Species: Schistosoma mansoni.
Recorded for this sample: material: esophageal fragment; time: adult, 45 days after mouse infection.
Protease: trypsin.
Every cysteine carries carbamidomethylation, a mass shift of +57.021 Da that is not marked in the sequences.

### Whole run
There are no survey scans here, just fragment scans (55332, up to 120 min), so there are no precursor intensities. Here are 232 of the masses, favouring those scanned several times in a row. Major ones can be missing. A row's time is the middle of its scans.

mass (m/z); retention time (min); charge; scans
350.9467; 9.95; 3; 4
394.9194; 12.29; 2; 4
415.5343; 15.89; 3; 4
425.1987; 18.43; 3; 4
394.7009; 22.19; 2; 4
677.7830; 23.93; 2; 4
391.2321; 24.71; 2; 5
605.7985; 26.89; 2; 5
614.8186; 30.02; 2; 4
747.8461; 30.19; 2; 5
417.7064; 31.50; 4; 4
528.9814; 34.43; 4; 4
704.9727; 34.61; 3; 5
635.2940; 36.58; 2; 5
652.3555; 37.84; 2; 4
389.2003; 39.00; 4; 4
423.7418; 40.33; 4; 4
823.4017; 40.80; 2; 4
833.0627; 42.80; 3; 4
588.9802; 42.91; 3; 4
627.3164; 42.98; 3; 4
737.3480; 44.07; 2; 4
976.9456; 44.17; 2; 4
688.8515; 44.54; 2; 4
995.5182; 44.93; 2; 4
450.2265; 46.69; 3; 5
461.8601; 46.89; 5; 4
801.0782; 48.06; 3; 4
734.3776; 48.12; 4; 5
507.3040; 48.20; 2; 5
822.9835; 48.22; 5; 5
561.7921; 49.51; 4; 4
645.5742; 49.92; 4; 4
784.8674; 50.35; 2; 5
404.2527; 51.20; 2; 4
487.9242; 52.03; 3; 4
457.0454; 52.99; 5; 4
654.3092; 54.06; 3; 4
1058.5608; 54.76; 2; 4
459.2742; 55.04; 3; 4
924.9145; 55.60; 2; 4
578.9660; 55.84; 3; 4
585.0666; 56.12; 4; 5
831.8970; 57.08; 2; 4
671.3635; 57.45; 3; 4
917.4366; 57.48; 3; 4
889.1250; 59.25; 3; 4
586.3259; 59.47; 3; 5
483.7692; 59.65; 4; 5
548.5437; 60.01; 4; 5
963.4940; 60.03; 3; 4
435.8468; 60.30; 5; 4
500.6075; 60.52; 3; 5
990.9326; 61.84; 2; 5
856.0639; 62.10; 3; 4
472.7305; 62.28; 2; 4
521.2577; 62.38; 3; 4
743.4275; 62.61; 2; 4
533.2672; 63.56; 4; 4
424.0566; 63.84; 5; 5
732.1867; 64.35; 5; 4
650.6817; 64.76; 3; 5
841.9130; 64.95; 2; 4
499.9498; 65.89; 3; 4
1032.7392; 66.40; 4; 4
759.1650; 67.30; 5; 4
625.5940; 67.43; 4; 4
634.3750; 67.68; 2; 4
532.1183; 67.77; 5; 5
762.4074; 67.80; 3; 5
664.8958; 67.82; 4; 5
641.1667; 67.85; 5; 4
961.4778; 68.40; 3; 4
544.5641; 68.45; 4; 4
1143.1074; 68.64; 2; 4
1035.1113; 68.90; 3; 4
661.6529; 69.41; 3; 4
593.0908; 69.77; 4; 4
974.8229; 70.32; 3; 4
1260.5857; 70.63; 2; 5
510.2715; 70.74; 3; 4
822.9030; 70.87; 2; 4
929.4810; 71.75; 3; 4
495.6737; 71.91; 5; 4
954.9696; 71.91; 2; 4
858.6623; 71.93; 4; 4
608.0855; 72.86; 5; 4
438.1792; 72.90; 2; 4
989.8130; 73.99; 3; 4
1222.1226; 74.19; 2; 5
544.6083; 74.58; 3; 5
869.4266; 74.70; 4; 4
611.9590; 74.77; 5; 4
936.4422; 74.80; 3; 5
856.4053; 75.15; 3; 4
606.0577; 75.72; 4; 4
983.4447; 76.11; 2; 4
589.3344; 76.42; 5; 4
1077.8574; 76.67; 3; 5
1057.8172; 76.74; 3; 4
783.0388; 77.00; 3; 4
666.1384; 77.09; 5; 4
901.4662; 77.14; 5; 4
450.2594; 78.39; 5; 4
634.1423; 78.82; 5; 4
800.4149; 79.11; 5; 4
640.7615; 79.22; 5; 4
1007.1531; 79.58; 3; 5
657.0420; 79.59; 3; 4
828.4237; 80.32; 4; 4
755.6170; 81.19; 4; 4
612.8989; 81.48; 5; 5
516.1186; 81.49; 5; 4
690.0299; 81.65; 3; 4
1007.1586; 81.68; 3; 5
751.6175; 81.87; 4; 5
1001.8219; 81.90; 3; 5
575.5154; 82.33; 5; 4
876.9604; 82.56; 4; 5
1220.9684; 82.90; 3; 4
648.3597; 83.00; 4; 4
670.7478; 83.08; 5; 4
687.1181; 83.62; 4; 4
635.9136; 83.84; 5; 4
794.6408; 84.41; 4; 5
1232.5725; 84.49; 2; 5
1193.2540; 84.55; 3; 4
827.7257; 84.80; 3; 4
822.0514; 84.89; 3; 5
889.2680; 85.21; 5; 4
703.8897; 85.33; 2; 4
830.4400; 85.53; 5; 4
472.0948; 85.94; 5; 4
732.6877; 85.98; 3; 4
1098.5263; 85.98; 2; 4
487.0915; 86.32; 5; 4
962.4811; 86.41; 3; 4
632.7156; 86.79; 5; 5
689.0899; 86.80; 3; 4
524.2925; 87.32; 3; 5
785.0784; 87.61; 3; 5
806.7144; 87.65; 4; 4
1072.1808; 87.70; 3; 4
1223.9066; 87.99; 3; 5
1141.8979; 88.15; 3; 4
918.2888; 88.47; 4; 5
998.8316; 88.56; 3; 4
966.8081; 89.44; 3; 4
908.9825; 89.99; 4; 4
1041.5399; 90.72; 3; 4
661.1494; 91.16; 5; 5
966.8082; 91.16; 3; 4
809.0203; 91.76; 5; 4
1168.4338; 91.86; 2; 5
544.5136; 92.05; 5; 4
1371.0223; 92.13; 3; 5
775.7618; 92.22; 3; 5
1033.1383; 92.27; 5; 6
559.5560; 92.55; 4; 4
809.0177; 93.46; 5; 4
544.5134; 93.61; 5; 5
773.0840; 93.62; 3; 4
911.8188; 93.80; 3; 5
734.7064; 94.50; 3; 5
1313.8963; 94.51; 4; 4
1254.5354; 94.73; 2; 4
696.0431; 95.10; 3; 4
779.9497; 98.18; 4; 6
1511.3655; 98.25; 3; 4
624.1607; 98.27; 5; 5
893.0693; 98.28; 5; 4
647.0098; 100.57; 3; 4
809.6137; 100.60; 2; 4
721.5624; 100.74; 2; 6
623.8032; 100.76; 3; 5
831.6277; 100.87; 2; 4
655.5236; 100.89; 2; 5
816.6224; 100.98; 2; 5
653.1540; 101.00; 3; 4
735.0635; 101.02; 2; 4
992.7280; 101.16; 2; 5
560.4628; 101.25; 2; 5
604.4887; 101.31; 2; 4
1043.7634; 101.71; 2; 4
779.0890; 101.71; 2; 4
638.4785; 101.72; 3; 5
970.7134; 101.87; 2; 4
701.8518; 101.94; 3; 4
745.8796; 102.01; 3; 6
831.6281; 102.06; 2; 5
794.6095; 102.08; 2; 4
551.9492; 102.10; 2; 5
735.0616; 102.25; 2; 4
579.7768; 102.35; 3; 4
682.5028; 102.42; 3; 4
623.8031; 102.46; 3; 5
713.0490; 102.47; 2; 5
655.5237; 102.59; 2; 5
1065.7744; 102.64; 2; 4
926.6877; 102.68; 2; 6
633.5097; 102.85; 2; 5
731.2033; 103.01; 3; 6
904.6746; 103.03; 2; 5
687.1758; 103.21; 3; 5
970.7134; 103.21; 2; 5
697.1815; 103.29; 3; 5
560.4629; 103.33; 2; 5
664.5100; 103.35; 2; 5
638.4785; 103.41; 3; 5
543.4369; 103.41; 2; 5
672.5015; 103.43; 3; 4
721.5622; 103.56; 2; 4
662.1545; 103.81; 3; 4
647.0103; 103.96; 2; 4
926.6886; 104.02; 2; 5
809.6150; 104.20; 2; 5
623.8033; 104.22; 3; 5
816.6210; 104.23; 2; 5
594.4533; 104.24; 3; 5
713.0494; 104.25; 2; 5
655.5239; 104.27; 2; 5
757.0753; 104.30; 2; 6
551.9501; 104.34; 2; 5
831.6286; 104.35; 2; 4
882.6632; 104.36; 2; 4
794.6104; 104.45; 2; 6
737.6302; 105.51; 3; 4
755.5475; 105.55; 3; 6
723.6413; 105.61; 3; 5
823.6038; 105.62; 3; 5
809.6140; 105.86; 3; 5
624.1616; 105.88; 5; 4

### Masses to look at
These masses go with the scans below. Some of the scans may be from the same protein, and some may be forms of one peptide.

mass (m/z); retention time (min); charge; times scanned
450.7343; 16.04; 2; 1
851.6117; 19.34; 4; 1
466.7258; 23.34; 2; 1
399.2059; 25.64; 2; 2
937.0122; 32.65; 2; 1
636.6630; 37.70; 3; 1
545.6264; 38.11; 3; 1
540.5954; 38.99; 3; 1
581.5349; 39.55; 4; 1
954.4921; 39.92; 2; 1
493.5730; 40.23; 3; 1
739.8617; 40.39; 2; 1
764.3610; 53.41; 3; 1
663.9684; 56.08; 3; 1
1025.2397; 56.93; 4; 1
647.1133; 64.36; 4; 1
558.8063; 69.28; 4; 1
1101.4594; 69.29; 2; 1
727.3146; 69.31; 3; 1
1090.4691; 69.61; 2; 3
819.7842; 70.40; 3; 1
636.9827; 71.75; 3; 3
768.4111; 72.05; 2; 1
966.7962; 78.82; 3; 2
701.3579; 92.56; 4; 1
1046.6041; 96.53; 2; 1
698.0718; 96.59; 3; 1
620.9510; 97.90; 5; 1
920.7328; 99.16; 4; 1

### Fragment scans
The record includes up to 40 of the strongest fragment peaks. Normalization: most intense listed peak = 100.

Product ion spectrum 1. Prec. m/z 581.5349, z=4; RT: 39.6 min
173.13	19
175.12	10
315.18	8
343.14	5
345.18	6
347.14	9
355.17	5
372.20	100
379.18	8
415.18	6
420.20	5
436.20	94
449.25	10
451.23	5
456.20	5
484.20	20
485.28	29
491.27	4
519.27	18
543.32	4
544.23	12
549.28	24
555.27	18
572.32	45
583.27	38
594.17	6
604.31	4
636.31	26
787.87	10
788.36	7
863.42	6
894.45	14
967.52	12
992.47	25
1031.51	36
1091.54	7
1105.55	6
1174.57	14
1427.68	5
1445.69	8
Peptide call: M[+15.9949]AQHVPTLHPTSEELSIGGM[+15.9949]R
Conf.: firm
From: small monomeric GTPase (G4V709)
Identified fragments: 175.12 -> y(1), 315.18 -> y(3)-CH4SO, 347.14 -> b(3), 372.20 -> y(4)-CH4SO, 379.18 -> y(3), 415.18 -> int PTSE, 420.20 -> b(4)-CH4SO, 436.20 -> y(4), 449.25 -> int PTLH, 456.20 -> a(4), 484.20 -> b(4), 485.28 -> y(5)-CH4SO, 519.27 -> b(5)-CH4SO, 544.23 -> int PTSEE, 549.28 -> y(5), 555.27 -> a(5), 572.32 -> y(6)-CH4SO, 583.27 -> b(5), 636.31 -> y(6), 787.87 -> b(14) 2+, 894.45 -> b(8), 1031.51 -> b(9), 1427.68 -> b(13)-H2O, 1445.69 -> b(13)

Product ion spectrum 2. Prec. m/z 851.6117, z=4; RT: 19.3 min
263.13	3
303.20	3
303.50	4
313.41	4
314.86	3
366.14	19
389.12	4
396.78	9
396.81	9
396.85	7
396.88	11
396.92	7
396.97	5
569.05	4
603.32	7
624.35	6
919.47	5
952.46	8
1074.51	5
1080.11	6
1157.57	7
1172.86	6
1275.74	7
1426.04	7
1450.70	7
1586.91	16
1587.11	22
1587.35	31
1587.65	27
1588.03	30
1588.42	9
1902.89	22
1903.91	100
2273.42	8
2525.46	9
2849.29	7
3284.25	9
Peptide call: no confident match

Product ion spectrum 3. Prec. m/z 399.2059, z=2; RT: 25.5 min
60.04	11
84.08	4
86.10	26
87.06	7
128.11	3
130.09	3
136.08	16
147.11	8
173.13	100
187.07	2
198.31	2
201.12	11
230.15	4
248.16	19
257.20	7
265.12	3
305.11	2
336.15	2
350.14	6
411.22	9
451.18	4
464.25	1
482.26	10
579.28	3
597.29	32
Peptide call: SLDAYTK
Conf.: firm
From: 14-3-3 protein homolog 1 (Q26540)
Identified fragments: 60.04 -> a(1), 84.08 -> imm. K-NH3, 86.10 -> imm. L/I, 130.09 -> y(1)-NH3, 136.08 -> imm. Y, 147.11 -> y(1), 173.13 -> a(2), 187.07 -> int DA, 201.12 -> b(2), 230.15 -> y(2)-H2O, 248.16 -> y(2), 265.12 -> int YT, 336.15 -> int AYT, 350.14 -> int DAY, 411.22 -> y(3), 451.18 -> int DAYT, 464.25 -> y(4)-H2O, 482.26 -> y(4), 579.28 -> y(5)-H2O, 597.29 -> y(5)

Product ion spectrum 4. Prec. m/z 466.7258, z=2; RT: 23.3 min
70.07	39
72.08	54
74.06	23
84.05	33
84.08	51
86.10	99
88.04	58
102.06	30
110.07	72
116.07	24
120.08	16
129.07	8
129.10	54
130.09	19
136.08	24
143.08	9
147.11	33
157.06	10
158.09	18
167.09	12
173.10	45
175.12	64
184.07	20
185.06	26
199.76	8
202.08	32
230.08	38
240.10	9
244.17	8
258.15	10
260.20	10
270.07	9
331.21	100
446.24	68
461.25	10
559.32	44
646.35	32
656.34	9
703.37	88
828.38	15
Peptide call: NDGSIDGVR
Conf.: firm
From: Putative tubulin-specific chaperone B (Tubulin folding cofactor B) (G4V5V7)
Identified fragments: 72.08 -> imm. V, 86.10 -> imm. L/I, 88.04 -> imm. D, 158.09 -> y(1)-NH3, 175.12 -> y(1), 202.08 -> a(2), 230.08 -> b(2), 258.15 -> int GSI, 270.07 -> b(3)-NH3, 331.21 -> y(3), 446.24 -> y(4), 559.32 -> y(5), 646.35 -> y(6), 703.37 -> y(7)

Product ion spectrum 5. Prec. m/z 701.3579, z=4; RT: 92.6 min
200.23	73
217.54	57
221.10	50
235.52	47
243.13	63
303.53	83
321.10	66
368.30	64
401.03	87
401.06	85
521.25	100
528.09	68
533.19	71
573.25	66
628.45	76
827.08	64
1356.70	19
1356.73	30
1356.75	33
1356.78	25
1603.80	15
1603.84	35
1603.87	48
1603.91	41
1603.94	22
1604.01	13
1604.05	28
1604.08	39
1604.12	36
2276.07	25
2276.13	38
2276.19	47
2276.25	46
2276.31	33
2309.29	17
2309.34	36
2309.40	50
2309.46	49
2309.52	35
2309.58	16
Peptide call: unknown

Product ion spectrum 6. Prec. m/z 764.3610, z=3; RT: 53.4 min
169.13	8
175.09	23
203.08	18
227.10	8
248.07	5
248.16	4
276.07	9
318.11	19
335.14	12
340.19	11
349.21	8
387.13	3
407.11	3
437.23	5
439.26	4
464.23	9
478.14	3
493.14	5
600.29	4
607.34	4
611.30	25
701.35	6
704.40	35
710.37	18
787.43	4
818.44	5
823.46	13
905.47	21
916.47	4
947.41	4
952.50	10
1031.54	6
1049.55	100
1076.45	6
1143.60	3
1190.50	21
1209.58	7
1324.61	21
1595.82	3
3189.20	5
Peptide call: WLHYMTDENPVSNPPTVYK
Conf.: good
From: NADH dehydrogenase [ubiquinone] 1 alpha subcomplex subunit 12 (G4LYT5)
Identified fragments: 437.23 -> b(3), 600.29 -> b(4), 607.34 -> y(5), 704.40 -> y(6), 818.44 -> y(7), 905.47 -> y(8), 947.41 -> b(7), 1076.45 -> b(8), 1190.50 -> b(9)
Apparently also in the isolation window: AMDCPELVFDTTK, 2+, precursor 763.85. Ions: 203.08 -> b(2), 248.16 -> y(2), 318.11 -> b(3), 349.21 -> y(3), 464.23 -> y(4), 478.14 -> b(4), 611.30 -> y(5), 710.37 -> y(6), 823.46 -> y(7), 952.50 -> y(8), 1049.55 -> y(9), 1209.58 -> y(10), 1324.61 -> y(11)

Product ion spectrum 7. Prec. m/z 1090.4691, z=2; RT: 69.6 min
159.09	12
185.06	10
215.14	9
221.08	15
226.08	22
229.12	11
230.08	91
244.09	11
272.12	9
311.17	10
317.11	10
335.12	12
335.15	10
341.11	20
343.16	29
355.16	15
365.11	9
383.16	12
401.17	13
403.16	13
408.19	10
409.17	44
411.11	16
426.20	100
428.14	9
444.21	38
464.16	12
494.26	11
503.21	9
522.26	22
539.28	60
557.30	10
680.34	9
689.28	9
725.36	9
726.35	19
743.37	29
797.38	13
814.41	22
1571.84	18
Peptide call: DNLTLWASDQTAEGDVENDS
Conf.: good
From: 14-3-3 protein homolog 1 (Q26540)
Identified fragments: 159.09 -> imm. W, 215.14 -> int LT, 221.08 -> y(2), 229.12 -> int VE, 230.08 -> b(2), 244.09 -> int DQ, 272.12 -> int GDV, 317.11 -> y(3)-H2O, 335.12 -> y(3), 343.16 -> b(3), 401.17 -> int EGDV, 426.20 -> b(4)-H2O, 444.21 -> b(4), 464.16 -> y(4), 539.28 -> b(5)-H2O, 557.30 -> b(5), 725.36 -> b(6)-H2O, 726.35 -> b(6)-NH3, 743.37 -> b(6), 797.38 -> b(7)-NH3, 814.41 -> b(7)

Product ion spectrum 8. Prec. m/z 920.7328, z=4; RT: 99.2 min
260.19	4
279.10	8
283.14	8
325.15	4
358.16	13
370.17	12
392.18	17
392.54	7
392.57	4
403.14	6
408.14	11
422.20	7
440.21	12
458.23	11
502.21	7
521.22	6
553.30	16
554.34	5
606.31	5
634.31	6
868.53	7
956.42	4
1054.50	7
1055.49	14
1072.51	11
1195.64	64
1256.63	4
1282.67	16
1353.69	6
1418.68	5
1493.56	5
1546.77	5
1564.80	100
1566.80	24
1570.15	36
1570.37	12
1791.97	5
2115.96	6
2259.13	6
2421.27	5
Peptide call: ELNTICNQVLALLEDYLLPNASPDDSKVFFLK
Conf.: good
From: 14-3-3 protein homolog 1 (Q26540)
Identified fragments: 260.19 -> y(2), 279.10 -> int DY, 283.14 -> int PNA, 358.16 -> int LED, 370.17 -> int PNAS, 392.18 -> int DYL, 403.14 -> int CNQ, 408.14 -> int EDY, 440.21 -> b(4)-H2O, 458.23 -> b(4), 502.21 -> int CNQV, 521.22 -> int LEDY, 553.30 -> b(5)-H2O, 554.34 -> y(4), 868.53 -> y(7), 956.42 -> b(8)-NH3, 1054.50 -> b(9)-H2O, 1055.49 -> b(9)-NH3, 1072.51 -> b(9), 1195.64 -> y(10), 1256.63 -> b(11), 1282.67 -> y(11), 1353.69 -> y(12), 1546.77 -> y(14)-H2O, 1564.80 -> y(14)

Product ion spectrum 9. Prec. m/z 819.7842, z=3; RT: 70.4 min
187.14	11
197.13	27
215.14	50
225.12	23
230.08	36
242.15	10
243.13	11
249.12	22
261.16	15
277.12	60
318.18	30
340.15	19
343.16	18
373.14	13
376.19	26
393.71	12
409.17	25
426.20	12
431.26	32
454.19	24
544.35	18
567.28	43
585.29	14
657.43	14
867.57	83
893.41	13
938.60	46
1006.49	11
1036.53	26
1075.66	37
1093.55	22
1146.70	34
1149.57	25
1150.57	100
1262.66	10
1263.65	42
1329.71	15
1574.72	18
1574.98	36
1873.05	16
Peptide call: ELDNLLQDEQIAHAPILILGNK
Conf.: firm
From: small monomeric GTPase (G4V709)
Identified fragments: 215.14 -> a(2), 225.12 -> b(2)-H2O, 230.08 -> int DN, 242.15 -> int LQ, 243.13 -> b(2), 261.16 -> y(2), 318.18 -> y(3), 340.15 -> b(3)-H2O, 343.16 -> int LDN, 373.14 -> int QDE, 431.26 -> y(4), 454.19 -> b(4)-H2O, 544.35 -> y(5), 567.28 -> b(5)-H2O, 585.29 -> b(5), 657.43 -> y(6), 867.57 -> y(8), 938.60 -> y(9), 1075.66 -> y(10), 1146.70 -> y(11), 1873.05 -> y(17)

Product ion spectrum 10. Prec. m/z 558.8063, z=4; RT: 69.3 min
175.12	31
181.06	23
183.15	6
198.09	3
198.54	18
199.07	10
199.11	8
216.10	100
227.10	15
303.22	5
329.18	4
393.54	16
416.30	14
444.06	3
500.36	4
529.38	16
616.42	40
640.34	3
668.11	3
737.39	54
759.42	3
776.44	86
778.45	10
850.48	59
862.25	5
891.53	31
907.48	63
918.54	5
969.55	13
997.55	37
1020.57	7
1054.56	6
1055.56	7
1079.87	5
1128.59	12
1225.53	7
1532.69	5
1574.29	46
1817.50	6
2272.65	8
Peptide call: SQIPSGRPIELFMCSILKR
Conf.: firm
From: small monomeric GTPase (G4V709)
Identified fragments: 175.12 -> y(1), 198.09 -> b(2)-H2O, 199.07 -> b(2)-NH3, 216.10 -> b(2), 303.22 -> y(2), 329.18 -> b(3), 416.30 -> y(3), 529.38 -> y(4), 616.42 -> y(5), 759.42 -> y(6)-NH3, 776.44 -> y(6), 907.48 -> y(7), 1054.56 -> y(8)

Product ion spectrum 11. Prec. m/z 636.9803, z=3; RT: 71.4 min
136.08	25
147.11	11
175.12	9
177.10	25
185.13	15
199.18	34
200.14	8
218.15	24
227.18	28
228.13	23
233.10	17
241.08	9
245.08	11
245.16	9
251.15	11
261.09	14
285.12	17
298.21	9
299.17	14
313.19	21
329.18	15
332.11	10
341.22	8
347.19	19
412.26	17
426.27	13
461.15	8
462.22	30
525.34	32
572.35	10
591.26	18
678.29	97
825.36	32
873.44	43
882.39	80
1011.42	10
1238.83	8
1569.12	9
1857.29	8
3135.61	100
Peptide call: LLVQAIMEEGFSEDEAK
Conf.: firm
From: Putative malic enzyme (A0A3Q0KMA4)
Identified fragments: 147.11 -> y(1), 185.13 -> int AI, 199.18 -> a(2), 200.14 -> y(2)-H2O, 218.15 -> y(2), 227.18 -> b(2), 228.13 -> int VQ, 233.10 -> int ME-CO, 245.08 -> int ED, 261.09 -> int ME, 299.17 -> int VQA, 313.19 -> int QAI, 329.18 -> y(3)-H2O, 332.11 -> int SED, 341.22 -> int LVQ, 347.19 -> y(3), 412.26 -> int LVQA, 461.15 -> int SEDE, 462.22 -> y(4), 525.34 -> b(5), 591.26 -> y(5), 678.29 -> y(6), 825.36 -> y(7), 882.39 -> y(8), 1011.42 -> y(9)

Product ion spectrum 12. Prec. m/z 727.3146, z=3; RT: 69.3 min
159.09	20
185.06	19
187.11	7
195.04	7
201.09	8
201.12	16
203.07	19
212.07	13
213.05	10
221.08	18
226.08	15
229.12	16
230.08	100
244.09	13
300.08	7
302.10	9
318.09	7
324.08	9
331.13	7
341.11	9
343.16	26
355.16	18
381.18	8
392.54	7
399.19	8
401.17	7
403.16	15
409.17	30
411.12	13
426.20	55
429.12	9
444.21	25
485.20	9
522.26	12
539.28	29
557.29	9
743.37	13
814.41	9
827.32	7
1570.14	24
Same neutral mass as scan 7, in a different charge state and at about the same time. Recurring here: scan 7's b(2), b(3), b(4), b(5), b(6), b(7) and y(2).
Peptide call: DNLTLWASDQTAEGDVENDS
Conf.: good
From: 14-3-3 protein homolog 1 (Q26540)
Identified fragments: 159.09 -> imm. W, 201.09 -> int AE, 201.12 -> int VE-CO, 203.07 -> y(2)-H2O, 212.07 -> b(2)-H2O, 213.05 -> b(2)-NH3, 221.08 -> y(2), 229.12 -> int VE, 230.08 -> b(2), 244.09 -> int DQ, 302.10 -> int EGD, 318.09 -> y(3)-NH3, 331.13 -> int SDQ, 343.16 -> b(3), 401.17 -> int EGDV, 426.20 -> b(4)-H2O, 444.21 -> b(4), 539.28 -> b(5)-H2O, 557.29 -> b(5), 743.37 -> b(6), 814.41 -> b(7)

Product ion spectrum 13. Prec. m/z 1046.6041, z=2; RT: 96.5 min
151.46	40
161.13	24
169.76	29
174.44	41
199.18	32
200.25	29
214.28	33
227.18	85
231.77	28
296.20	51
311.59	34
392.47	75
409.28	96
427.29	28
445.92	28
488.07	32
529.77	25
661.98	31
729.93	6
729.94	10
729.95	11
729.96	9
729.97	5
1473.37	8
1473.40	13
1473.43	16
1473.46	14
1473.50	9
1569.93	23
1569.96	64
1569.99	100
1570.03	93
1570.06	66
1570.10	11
Peptide call: ILLSLPNLQQLDANLTGVGI
Conf.: tentative
From: Protein phosphatase 1 regulatory subunit 7 (G4VPR7), if the peptide is right
Identified fragments: 199.18 -> a(2), 227.18 -> b(2), 409.28 -> b(4)-H2O, 427.29 -> b(4)

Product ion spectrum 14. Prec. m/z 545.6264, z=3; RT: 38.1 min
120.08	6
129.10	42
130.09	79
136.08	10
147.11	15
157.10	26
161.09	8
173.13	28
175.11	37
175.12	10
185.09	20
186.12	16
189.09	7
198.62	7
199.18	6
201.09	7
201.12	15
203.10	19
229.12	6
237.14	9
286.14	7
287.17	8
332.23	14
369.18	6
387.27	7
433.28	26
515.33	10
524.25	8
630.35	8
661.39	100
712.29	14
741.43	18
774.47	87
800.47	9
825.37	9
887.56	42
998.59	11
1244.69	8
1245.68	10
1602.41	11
Peptide call: TTTSGGDQLIDLTGKK
Conf.: firm
From: PC4 domain-containing protein (G4V6D6)
Identified fragments: 129.10 -> y(1)-H2O, 130.09 -> y(1)-NH3, 147.11 -> y(1), 161.09 -> int TS-CO, 175.11 -> a(2), 185.09 -> b(2)-H2O, 186.12 -> int GK, 189.09 -> int TS, 201.12 -> int ID-CO, 203.10 -> b(2), 229.12 -> int ID, 286.14 -> b(3)-H2O, 287.17 -> int TGK, 332.23 -> y(3), 433.28 -> y(4), 661.39 -> y(6), 774.47 -> y(7), 887.56 -> y(8), 998.59 -> y(9)-NH3, 1244.69 -> y(12), 1245.68 -> y(12) M+1

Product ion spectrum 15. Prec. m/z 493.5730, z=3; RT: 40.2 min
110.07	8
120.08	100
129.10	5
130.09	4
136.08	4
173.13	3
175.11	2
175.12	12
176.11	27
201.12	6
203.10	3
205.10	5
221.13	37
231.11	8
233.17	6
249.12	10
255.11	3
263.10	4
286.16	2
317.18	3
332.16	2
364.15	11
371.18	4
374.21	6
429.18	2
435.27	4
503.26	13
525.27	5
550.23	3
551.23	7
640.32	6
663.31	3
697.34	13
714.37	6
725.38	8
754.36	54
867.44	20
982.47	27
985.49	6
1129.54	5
Peptide call: FTTFDLGGHEQAR
Conf.: firm
From: small monomeric GTPase (G4V709)
Identified fragments: 110.07 -> imm. H, 120.08 -> imm. F, 175.11 -> int TT-CO, 175.12 -> y(1), 203.10 -> int TT, 221.13 -> a(2), 231.11 -> b(2)-H2O, 249.12 -> b(2), 263.10 -> int FD, 332.16 -> b(3)-H2O, 364.15 -> int TFD, 374.21 -> y(3), 503.26 -> y(4), 640.32 -> y(5), 697.34 -> y(6), 754.36 -> y(7), 867.44 -> y(8), 982.47 -> y(9), 1129.54 -> y(10)

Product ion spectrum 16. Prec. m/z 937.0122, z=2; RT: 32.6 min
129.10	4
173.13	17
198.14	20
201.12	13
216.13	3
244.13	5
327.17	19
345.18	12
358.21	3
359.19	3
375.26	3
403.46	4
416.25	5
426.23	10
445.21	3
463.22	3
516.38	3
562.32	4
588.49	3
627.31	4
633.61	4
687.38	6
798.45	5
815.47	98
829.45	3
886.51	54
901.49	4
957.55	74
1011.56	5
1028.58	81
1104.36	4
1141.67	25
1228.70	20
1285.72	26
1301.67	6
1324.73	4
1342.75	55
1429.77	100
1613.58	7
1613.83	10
Peptide call: TVSGVSGGSLAAAPSTAGVRK
Conf.: firm
From: Putative histone h1/h5 (G4V6K8)
Identified fragments: 129.10 -> y(1)-H2O, 173.13 -> a(2), 201.12 -> b(2), 244.13 -> int VSG, 327.17 -> b(4)-H2O, 345.18 -> b(4), 426.23 -> b(5)-H2O, 627.31 -> b(8)-H2O, 798.45 -> y(8)-NH3, 815.47 -> y(8), 886.51 -> y(9), 957.55 -> y(10), 1011.56 -> y(11)-NH3, 1028.58 -> y(11), 1141.67 -> y(12), 1228.70 -> y(13), 1285.72 -> y(14), 1324.73 -> y(15)-H2O, 1342.75 -> y(15), 1429.77 -> y(16)

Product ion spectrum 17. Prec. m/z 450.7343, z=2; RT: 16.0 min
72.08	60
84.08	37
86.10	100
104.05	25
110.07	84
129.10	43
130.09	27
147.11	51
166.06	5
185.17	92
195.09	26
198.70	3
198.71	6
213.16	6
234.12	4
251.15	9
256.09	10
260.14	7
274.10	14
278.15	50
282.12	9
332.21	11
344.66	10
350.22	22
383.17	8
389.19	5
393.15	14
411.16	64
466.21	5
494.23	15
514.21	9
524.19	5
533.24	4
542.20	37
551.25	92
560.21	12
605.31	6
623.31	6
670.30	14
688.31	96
Peptide call: VIHGSEMK
Conf.: firm
From: 14-3-3 protein homolog 1 (Q26540)
Identified fragments: 72.08 -> imm. V, 84.08 -> imm. K-NH3, 86.10 -> imm. L/I, 104.05 -> imm. M, 110.07 -> imm. H, 129.10 -> y(1)-H2O, 130.09 -> y(1)-NH3, 147.11 -> y(1), 185.17 -> a(2), 195.09 -> int HG, 213.16 -> b(2), 251.15 -> int IH, 256.09 -> int GSE-H2O, 260.14 -> y(2)-H2O, 274.10 -> int GSE, 278.15 -> y(2), 282.12 -> int HGS, 332.21 -> b(3)-H2O, 344.66 -> y(6) 2+, 350.22 -> b(3), 389.19 -> y(3)-H2O, 411.16 -> int HGSE, 494.23 -> y(4), 533.24 -> y(5)-H2O, 551.25 -> y(5), 605.31 -> b(6)-H2O, 623.31 -> b(6), 670.30 -> y(6)-H2O, 688.31 -> y(6)

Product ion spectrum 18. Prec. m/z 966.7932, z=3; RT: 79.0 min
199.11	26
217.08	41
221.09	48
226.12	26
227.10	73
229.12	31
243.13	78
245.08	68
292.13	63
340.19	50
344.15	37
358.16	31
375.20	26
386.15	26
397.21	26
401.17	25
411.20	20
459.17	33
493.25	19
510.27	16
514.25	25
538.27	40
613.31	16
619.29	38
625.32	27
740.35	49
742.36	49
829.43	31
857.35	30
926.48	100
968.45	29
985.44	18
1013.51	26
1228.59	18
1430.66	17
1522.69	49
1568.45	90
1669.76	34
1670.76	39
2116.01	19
Peptide call: YGAFVKPQCVEAGDFPELGIDDLDEI via the M+1 peak
Conf.: tentative
From: Putative tubulin-specific chaperone B (Tubulin folding cofactor B) (G4V5V7), if the peptide is right
Identified fragments: 221.09 -> b(2), 243.13 -> y(2)-H2O, 292.13 -> b(3), 340.19 -> int PEL, 344.15 -> int IDD, 358.16 -> y(3)-H2O, 375.20 -> int GAFV, 386.15 -> int PQC, 397.21 -> int PELG, 401.17 -> int GIDD, 459.17 -> int DDLD, 510.27 -> a(5), 538.27 -> b(5), 625.32 -> int PELGID, 1228.59 -> y(11), 1522.69 -> b(14), 1669.76 -> b(15), 1670.76 -> b(15) M+1

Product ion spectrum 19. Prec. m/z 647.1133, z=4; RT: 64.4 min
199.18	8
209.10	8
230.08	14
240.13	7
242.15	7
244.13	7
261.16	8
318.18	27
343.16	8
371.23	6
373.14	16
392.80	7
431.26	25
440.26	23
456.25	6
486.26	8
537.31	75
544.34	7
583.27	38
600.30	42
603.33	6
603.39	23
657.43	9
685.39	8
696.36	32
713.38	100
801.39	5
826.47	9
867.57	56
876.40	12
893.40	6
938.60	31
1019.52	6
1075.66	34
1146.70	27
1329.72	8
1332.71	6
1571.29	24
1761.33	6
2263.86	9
Relative to scan 9, this peptide measures about 128.09 Da heavier. Recurring here: that scan's y(3), y(4), y(5), y(6), y(8), y(9), y(10) and y(11). Shifted by that mass: that scan's b(2) to 371.23 (b(3) here), b(5) to 713.38 (b(6) here).
Peptide call: KELDNLLQDEQIAHAPILILGNK
Conf.: firm
From: small monomeric GTPase (G4V709)
Identified fragments: 209.10 -> int AH, 230.08 -> int DN, 240.13 -> b(2)-H2O, 242.15 -> int LQ, 244.13 -> y(2)-NH3, 261.16 -> y(2), 318.18 -> y(3), 343.16 -> int LDN, 371.23 -> b(3), 373.14 -> int QDE, 431.26 -> y(4), 456.25 -> int LDNL, 486.26 -> b(4), 544.34 -> y(5), 583.27 -> b(5)-NH3, 600.30 -> b(5), 657.43 -> y(6), 685.39 -> a(6), 696.36 -> b(6)-NH3, 713.38 -> b(6), 826.47 -> b(7), 867.57 -> y(8), 938.60 -> y(9), 1075.66 -> y(10), 1146.70 -> y(11)

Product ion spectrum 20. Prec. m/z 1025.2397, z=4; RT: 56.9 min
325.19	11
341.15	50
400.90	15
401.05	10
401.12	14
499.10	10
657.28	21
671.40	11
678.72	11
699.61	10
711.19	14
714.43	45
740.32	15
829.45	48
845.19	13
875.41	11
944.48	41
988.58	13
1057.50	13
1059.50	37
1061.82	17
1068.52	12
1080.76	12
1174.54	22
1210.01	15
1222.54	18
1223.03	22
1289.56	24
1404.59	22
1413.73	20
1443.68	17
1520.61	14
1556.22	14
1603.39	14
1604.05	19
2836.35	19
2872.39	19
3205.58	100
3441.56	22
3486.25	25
Peptide call: QIPENSTQTLTSIKLPEQIERGDDDDDDDDNVNIVR
Conf.: good
From: Transporter (A0A3Q0KM03)
Identified fragments: 341.15 -> int PEN, 657.28 -> int PENSTQ, 714.43 -> y(6), 829.45 -> y(7), 944.48 -> y(8), 1059.50 -> y(9), 1174.54 -> y(10), 1222.54 -> y(21) 2+, 1289.56 -> y(11), 1404.59 -> y(12), 1413.73 -> b(13)

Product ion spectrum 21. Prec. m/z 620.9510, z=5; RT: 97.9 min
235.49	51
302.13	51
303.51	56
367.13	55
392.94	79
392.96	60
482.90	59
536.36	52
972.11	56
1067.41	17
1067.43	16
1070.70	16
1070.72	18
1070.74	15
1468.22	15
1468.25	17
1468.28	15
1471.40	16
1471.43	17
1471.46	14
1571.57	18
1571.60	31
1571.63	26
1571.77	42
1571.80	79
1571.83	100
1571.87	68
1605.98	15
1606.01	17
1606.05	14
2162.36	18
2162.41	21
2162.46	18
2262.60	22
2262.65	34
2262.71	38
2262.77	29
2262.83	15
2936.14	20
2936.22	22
Peptide call: no confident match

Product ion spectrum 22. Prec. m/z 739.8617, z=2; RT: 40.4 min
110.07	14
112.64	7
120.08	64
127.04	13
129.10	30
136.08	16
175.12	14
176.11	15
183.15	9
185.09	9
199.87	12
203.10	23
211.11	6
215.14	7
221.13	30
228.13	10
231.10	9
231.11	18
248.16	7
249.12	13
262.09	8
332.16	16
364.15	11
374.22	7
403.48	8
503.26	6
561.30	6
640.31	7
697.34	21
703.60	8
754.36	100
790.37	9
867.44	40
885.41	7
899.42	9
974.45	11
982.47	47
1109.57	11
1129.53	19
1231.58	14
Same neutral mass as scan 15, at another charge and at about the same time. Recurring here: that scan's y(3), y(4), y(5), y(6), y(7), y(8), y(9) and y(10).
Peptide call: FTTFDLGGHEQAR
Conf.: good
From: small monomeric GTPase (G4V709)
Identified fragments: 110.07 -> imm. H, 120.08 -> imm. F, 175.12 -> y(1), 185.09 -> int TT-H2O, 203.10 -> int TT, 221.13 -> a(2), 228.13 -> int LGG, 231.11 -> b(2)-H2O, 249.12 -> b(2), 332.16 -> b(3)-H2O, 364.15 -> int TFD, 374.22 -> y(3), 503.26 -> y(4), 640.31 -> y(5), 697.34 -> y(6), 754.36 -> y(7), 867.44 -> y(8), 982.47 -> y(9), 1129.53 -> y(10)

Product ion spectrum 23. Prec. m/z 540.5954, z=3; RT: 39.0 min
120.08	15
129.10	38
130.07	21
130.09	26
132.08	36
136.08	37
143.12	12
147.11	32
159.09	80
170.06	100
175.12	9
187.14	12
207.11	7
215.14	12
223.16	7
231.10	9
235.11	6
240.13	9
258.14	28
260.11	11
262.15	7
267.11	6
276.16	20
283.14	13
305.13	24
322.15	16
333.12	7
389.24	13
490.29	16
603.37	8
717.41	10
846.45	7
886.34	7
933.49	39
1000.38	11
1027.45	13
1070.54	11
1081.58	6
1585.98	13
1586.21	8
Peptide call: WYAEHSENLTLEK
Conf.: firm
From: NADH dehydrogenase [ubiquinone] 1 alpha subcomplex subunit 12 (G4LYT5)
Identified fragments: 129.10 -> y(1)-H2O, 130.09 -> y(1)-NH3, 136.08 -> imm. Y, 147.11 -> y(1), 159.09 -> imm. W, 187.14 -> int LT-CO, 207.11 -> int YA-CO, 215.14 -> int LT, 235.11 -> int YA, 258.14 -> y(2)-H2O, 267.11 -> int EH, 276.16 -> y(2), 322.15 -> a(2), 389.24 -> y(3), 490.29 -> y(4), 603.37 -> y(5), 717.41 -> y(6), 846.45 -> y(7), 933.49 -> y(8), 1000.38 -> b(8)-NH3, 1070.54 -> y(9)

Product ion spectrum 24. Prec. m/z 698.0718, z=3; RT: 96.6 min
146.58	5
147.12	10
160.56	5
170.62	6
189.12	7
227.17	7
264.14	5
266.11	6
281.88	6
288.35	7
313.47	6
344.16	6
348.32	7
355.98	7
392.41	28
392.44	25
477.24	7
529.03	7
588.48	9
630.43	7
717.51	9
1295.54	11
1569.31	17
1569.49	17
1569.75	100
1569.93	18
Peptide call: ILLSLPNLQQLDANLTGVGI
Conf.: tentative
From: Protein phosphatase 1 regulatory subunit 7 (G4VPR7), if the peptide is right
Identified fragments: 189.12 -> y(2), 227.17 -> b(2)

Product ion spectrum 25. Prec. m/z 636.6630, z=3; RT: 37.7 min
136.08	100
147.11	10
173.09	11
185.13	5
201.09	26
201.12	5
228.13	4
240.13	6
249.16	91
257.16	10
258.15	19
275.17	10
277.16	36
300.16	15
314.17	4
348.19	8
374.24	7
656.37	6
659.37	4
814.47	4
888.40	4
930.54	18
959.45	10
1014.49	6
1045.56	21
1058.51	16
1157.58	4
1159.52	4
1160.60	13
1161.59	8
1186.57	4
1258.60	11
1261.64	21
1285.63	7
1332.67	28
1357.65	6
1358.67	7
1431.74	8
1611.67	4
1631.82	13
Peptide call: YLAEVATDDARTEVVQK
Conf.: firm
From: 14-3-3 protein homolog 1 (Q26540)
Identified fragments: 136.08 -> imm. Y, 147.11 -> y(1), 173.09 -> int AT, 185.13 -> int LA, 201.09 -> int AE, 228.13 -> int VQ, 249.16 -> a(2), 257.16 -> y(2)-H2O, 258.15 -> y(2)-NH3, 275.17 -> y(2), 277.16 -> b(2), 300.16 -> int AEV, 314.17 -> int LAE, 348.19 -> b(3), 374.24 -> y(3), 930.54 -> y(8), 1045.56 -> y(9), 1160.60 -> y(10), 1261.64 -> y(11), 1332.67 -> y(12), 1431.74 -> y(13), 1631.82 -> y(15)

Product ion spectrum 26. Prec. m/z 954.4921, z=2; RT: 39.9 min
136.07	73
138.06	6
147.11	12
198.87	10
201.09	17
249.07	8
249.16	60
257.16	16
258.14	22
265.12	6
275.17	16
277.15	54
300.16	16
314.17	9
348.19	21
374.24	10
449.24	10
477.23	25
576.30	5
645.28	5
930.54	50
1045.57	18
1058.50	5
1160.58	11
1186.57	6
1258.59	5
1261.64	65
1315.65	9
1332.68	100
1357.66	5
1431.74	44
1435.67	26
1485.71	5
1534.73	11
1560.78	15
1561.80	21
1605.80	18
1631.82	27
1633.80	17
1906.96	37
Same neutral mass as scan 25, in a different charge state, but 2 min later. The peaks in common include scan 25's y(2), y(3), y(8), y(9), y(11), y(12), y(13) and y(15).
Peptide call: YLAEVATDDARTEVVQK
Conf.: firm
From: 14-3-3 protein homolog 1 (Q26540)
Identified fragments: 136.07 -> imm. Y, 147.11 -> y(1), 201.09 -> int AE, 249.16 -> a(2), 257.16 -> y(2)-H2O, 258.14 -> y(2)-NH3, 275.17 -> y(2), 277.15 -> b(2), 300.16 -> int AEV, 314.17 -> int LAE, 348.19 -> b(3), 374.24 -> y(3), 449.24 -> a(4), 477.23 -> b(4), 576.30 -> b(5), 930.54 -> y(8), 1045.57 -> y(9), 1261.64 -> y(11), 1315.65 -> y(12)-NH3, 1332.68 -> y(12), 1431.74 -> y(13), 1435.67 -> b(13), 1534.73 -> b(14), 1560.78 -> y(14), 1631.82 -> y(15), 1633.80 -> b(15)

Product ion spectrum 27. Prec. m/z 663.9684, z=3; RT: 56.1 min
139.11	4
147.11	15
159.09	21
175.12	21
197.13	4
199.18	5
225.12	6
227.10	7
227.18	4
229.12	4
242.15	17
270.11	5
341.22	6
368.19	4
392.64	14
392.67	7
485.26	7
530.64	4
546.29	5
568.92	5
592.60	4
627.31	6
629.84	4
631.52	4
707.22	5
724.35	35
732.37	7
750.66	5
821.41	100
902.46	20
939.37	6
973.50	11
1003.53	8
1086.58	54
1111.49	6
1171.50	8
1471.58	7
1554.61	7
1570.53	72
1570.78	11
Peptide call: FGWDYEGSQVPPEWHR
Conf.: good
From: NADH dehydrogenase [ubiquinone] 1 alpha subcomplex subunit 12 (G4LYT5)
Identified fragments: 159.09 -> imm. W, 175.12 -> y(1), 627.31 -> y(4), 724.35 -> y(5), 821.41 -> y(6), 902.46 -> y(7)-H2O

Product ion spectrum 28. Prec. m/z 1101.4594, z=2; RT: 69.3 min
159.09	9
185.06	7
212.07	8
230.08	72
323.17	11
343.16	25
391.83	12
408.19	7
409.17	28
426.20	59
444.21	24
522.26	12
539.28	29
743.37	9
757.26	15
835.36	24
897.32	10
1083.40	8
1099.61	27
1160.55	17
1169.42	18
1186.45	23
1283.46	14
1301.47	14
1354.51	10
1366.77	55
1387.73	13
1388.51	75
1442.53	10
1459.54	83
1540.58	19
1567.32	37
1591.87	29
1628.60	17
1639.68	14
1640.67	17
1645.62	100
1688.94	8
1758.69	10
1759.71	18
Peptide call: DNLTLWASDQTAEGDVENDS and a sodium ion in place of a proton (+21.982 Da), position not fixed by the fragments
Conf.: tentative
From: 14-3-3 protein homolog 1 (Q26540), if the peptide is right
Identified fragments: 159.09 -> imm. W, 212.07 -> b(2)-H2O, 230.08 -> b(2), 343.16 -> b(3), 426.20 -> b(4)-H2O, 444.21 -> b(4), 539.28 -> b(5)-H2O, 743.37 -> b(6), 1169.42 -> y(11)-NH3, 1186.45 -> y(11), 1283.46 -> y(12)-H2O, 1301.47 -> y(12), 1388.51 -> y(13), 1442.53 -> y(14)-NH3, 1459.54 -> y(14), 1628.60 -> y(15)-NH3, 1639.68 -> b(15), 1640.67 -> b(15) M+1, 1645.62 -> y(15), 1758.69 -> y(16), 1759.71 -> y(16) M+1

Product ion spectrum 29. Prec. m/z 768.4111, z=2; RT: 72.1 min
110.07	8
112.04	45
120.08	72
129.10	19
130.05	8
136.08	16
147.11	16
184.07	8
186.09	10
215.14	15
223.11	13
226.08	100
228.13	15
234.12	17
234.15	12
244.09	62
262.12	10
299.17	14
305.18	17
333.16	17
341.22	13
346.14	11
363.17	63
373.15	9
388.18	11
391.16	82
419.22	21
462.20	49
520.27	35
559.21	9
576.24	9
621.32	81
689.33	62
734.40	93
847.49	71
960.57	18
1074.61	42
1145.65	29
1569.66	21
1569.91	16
Peptide call: [+42.0106]-SNFANLIITTNASK
Conf.: firm
From: Putative tubulin-specific chaperone B (Tubulin folding cofactor B) (G4V5V7)
Identified fragments: 120.08 -> imm. F, 129.10 -> y(1)-H2O, 130.05 -> b(1), 147.11 -> y(1), 186.09 -> int AN, 215.14 -> int IT, 226.08 -> b(2)-H2O, 228.13 -> int NL, 234.12 -> int NF-CO, 234.15 -> y(2), 244.09 -> b(2), 262.12 -> int NF, 299.17 -> int ANL, 305.18 -> y(3), 333.16 -> int NFA, 341.22 -> int NLI, 363.17 -> a(3), 373.15 -> b(3)-H2O, 388.18 -> int TTNA, 391.16 -> b(3), 419.22 -> y(4), 462.20 -> b(4), 520.27 -> y(5), 559.21 -> b(5)-NH3, 576.24 -> b(5), 621.32 -> y(6), 689.33 -> b(6), 734.40 -> y(7), 847.49 -> y(8), 960.57 -> y(9), 1074.61 -> y(10), 1145.65 -> y(11)

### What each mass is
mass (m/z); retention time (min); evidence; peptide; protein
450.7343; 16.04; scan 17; VIHGSEMK; 14-3-3 protein homolog 1 (Q26540)
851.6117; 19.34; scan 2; not assigned; -
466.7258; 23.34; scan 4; NDGSIDGVR; Putative tubulin-specific chaperone B (Tubulin folding cofactor B) (G4V5V7)
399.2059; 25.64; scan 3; SLDAYTK; 14-3-3 protein homolog 1 (Q26540)
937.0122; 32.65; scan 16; TVSGVSGGSLAAAPSTAGVRK; Putative histone h1/h5 (G4V6K8)
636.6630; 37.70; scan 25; YLAEVATDDARTEVVQK; 14-3-3 protein homolog 1 (Q26540)
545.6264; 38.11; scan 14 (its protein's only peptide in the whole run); TTTSGGDQLIDLTGKK; PC4 domain-containing protein (G4V6D6) (rests on one peptide)
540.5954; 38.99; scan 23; WYAEHSENLTLEK; NADH dehydrogenase [ubiquinone] 1 alpha subcomplex subunit 12 (G4LYT5)
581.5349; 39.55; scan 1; M[+15.9949]AQHVPTLHPTSEELSIGGM[+15.9949]R; small monomeric GTPase (G4V709)
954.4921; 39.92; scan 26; YLAEVATDDARTEVVQK; 14-3-3 protein homolog 1 (Q26540)
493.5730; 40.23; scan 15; FTTFDLGGHEQAR; small monomeric GTPase (G4V709)
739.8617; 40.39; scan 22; FTTFDLGGHEQAR; small monomeric GTPase (G4V709)
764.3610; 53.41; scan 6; WLHYMTDENPVSNPPTVYK; NADH dehydrogenase [ubiquinone] 1 alpha subcomplex subunit 12 (G4LYT5)
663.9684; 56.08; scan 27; FGWDYEGSQVPPEWHR; NADH dehydrogenase [ubiquinone] 1 alpha subcomplex subunit 12 (G4LYT5)
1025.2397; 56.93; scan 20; QIPENSTQTLTSIKLPEQIERGDDDDDDDDNVNIVR; Transporter (A0A3Q0KM03)
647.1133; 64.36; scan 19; KELDNLLQDEQIAHAPILILGNK; small monomeric GTPase (G4V709)
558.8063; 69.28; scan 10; SQIPSGRPIELFMCSILKR; small monomeric GTPase (G4V709)
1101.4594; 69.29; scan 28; DNLTLWASDQTAEGDVENDS and a sodium ion in place of a proton (+21.982 Da), position not fixed by the fragments (only a guess); 14-3-3 protein homolog 1 (Q26540), if the peptide is right
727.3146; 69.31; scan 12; DNLTLWASDQTAEGDVENDS; 14-3-3 protein homolog 1 (Q26540)
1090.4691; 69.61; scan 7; DNLTLWASDQTAEGDVENDS; 14-3-3 protein homolog 1 (Q26540)
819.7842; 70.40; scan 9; ELDNLLQDEQIAHAPILILGNK; small monomeric GTPase (G4V709)
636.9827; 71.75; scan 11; LLVQAIMEEGFSEDEAK; Putative malic enzyme (A0A3Q0KMA4)
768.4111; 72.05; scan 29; [+42.0106]-SNFANLIITTNASK; Putative tubulin-specific chaperone B (Tubulin folding cofactor B) (G4V5V7)
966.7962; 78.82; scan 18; YGAFVKPQCVEAGDFPELGIDDLDEI via the M+1 peak (uncertain); Putative tubulin-specific chaperone B (Tubulin folding cofactor B) (G4V5V7), if the peptide is right
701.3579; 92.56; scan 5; not assigned; -
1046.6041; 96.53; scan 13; ILLSLPNLQQLDANLTGVGI (uncertain); Protein phosphatase 1 regulatory subunit 7 (G4VPR7), if the peptide is right
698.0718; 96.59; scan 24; ILLSLPNLQQLDANLTGVGI (uncertain); Protein phosphatase 1 regulatory subunit 7 (G4VPR7), if the peptide is right
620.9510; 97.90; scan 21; not assigned; -
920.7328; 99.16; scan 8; ELNTICNQVLALLEDYLLPNASPDDSKVFFLK; 14-3-3 protein homolog 1 (Q26540)

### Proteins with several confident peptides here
- Scans 1, 9, 10, 15, 19 and 22: 5 peptides of small monomeric GTPase (G4V709). These scans cover residues 50-83, 113-135 and 166-184 of its 199 residues.
- Scans 3, 7, 8, 12, 17, 25 and 26: 5 peptides of 14-3-3 protein homolog 1 (Q26540). These scans cover residues 72-79, 100-131, 139-162 and 233-252 of its 252 residues. Scan 28 may belong here too.
- Scans 4 and 29: 2 peptides of Putative tubulin-specific chaperone B (Tubulin folding cofactor B) (G4V5V7). These scans cover residues 2-15 and 201-209 of its 242 residues. Scan 18 may belong here too.
- Scans 6, 23 and 27: 3 peptides of NADH dehydrogenase [ubiquinone] 1 alpha subcomplex subunit 12 (G4LYT5). These scans cover residues 68-115 of its 136 residues.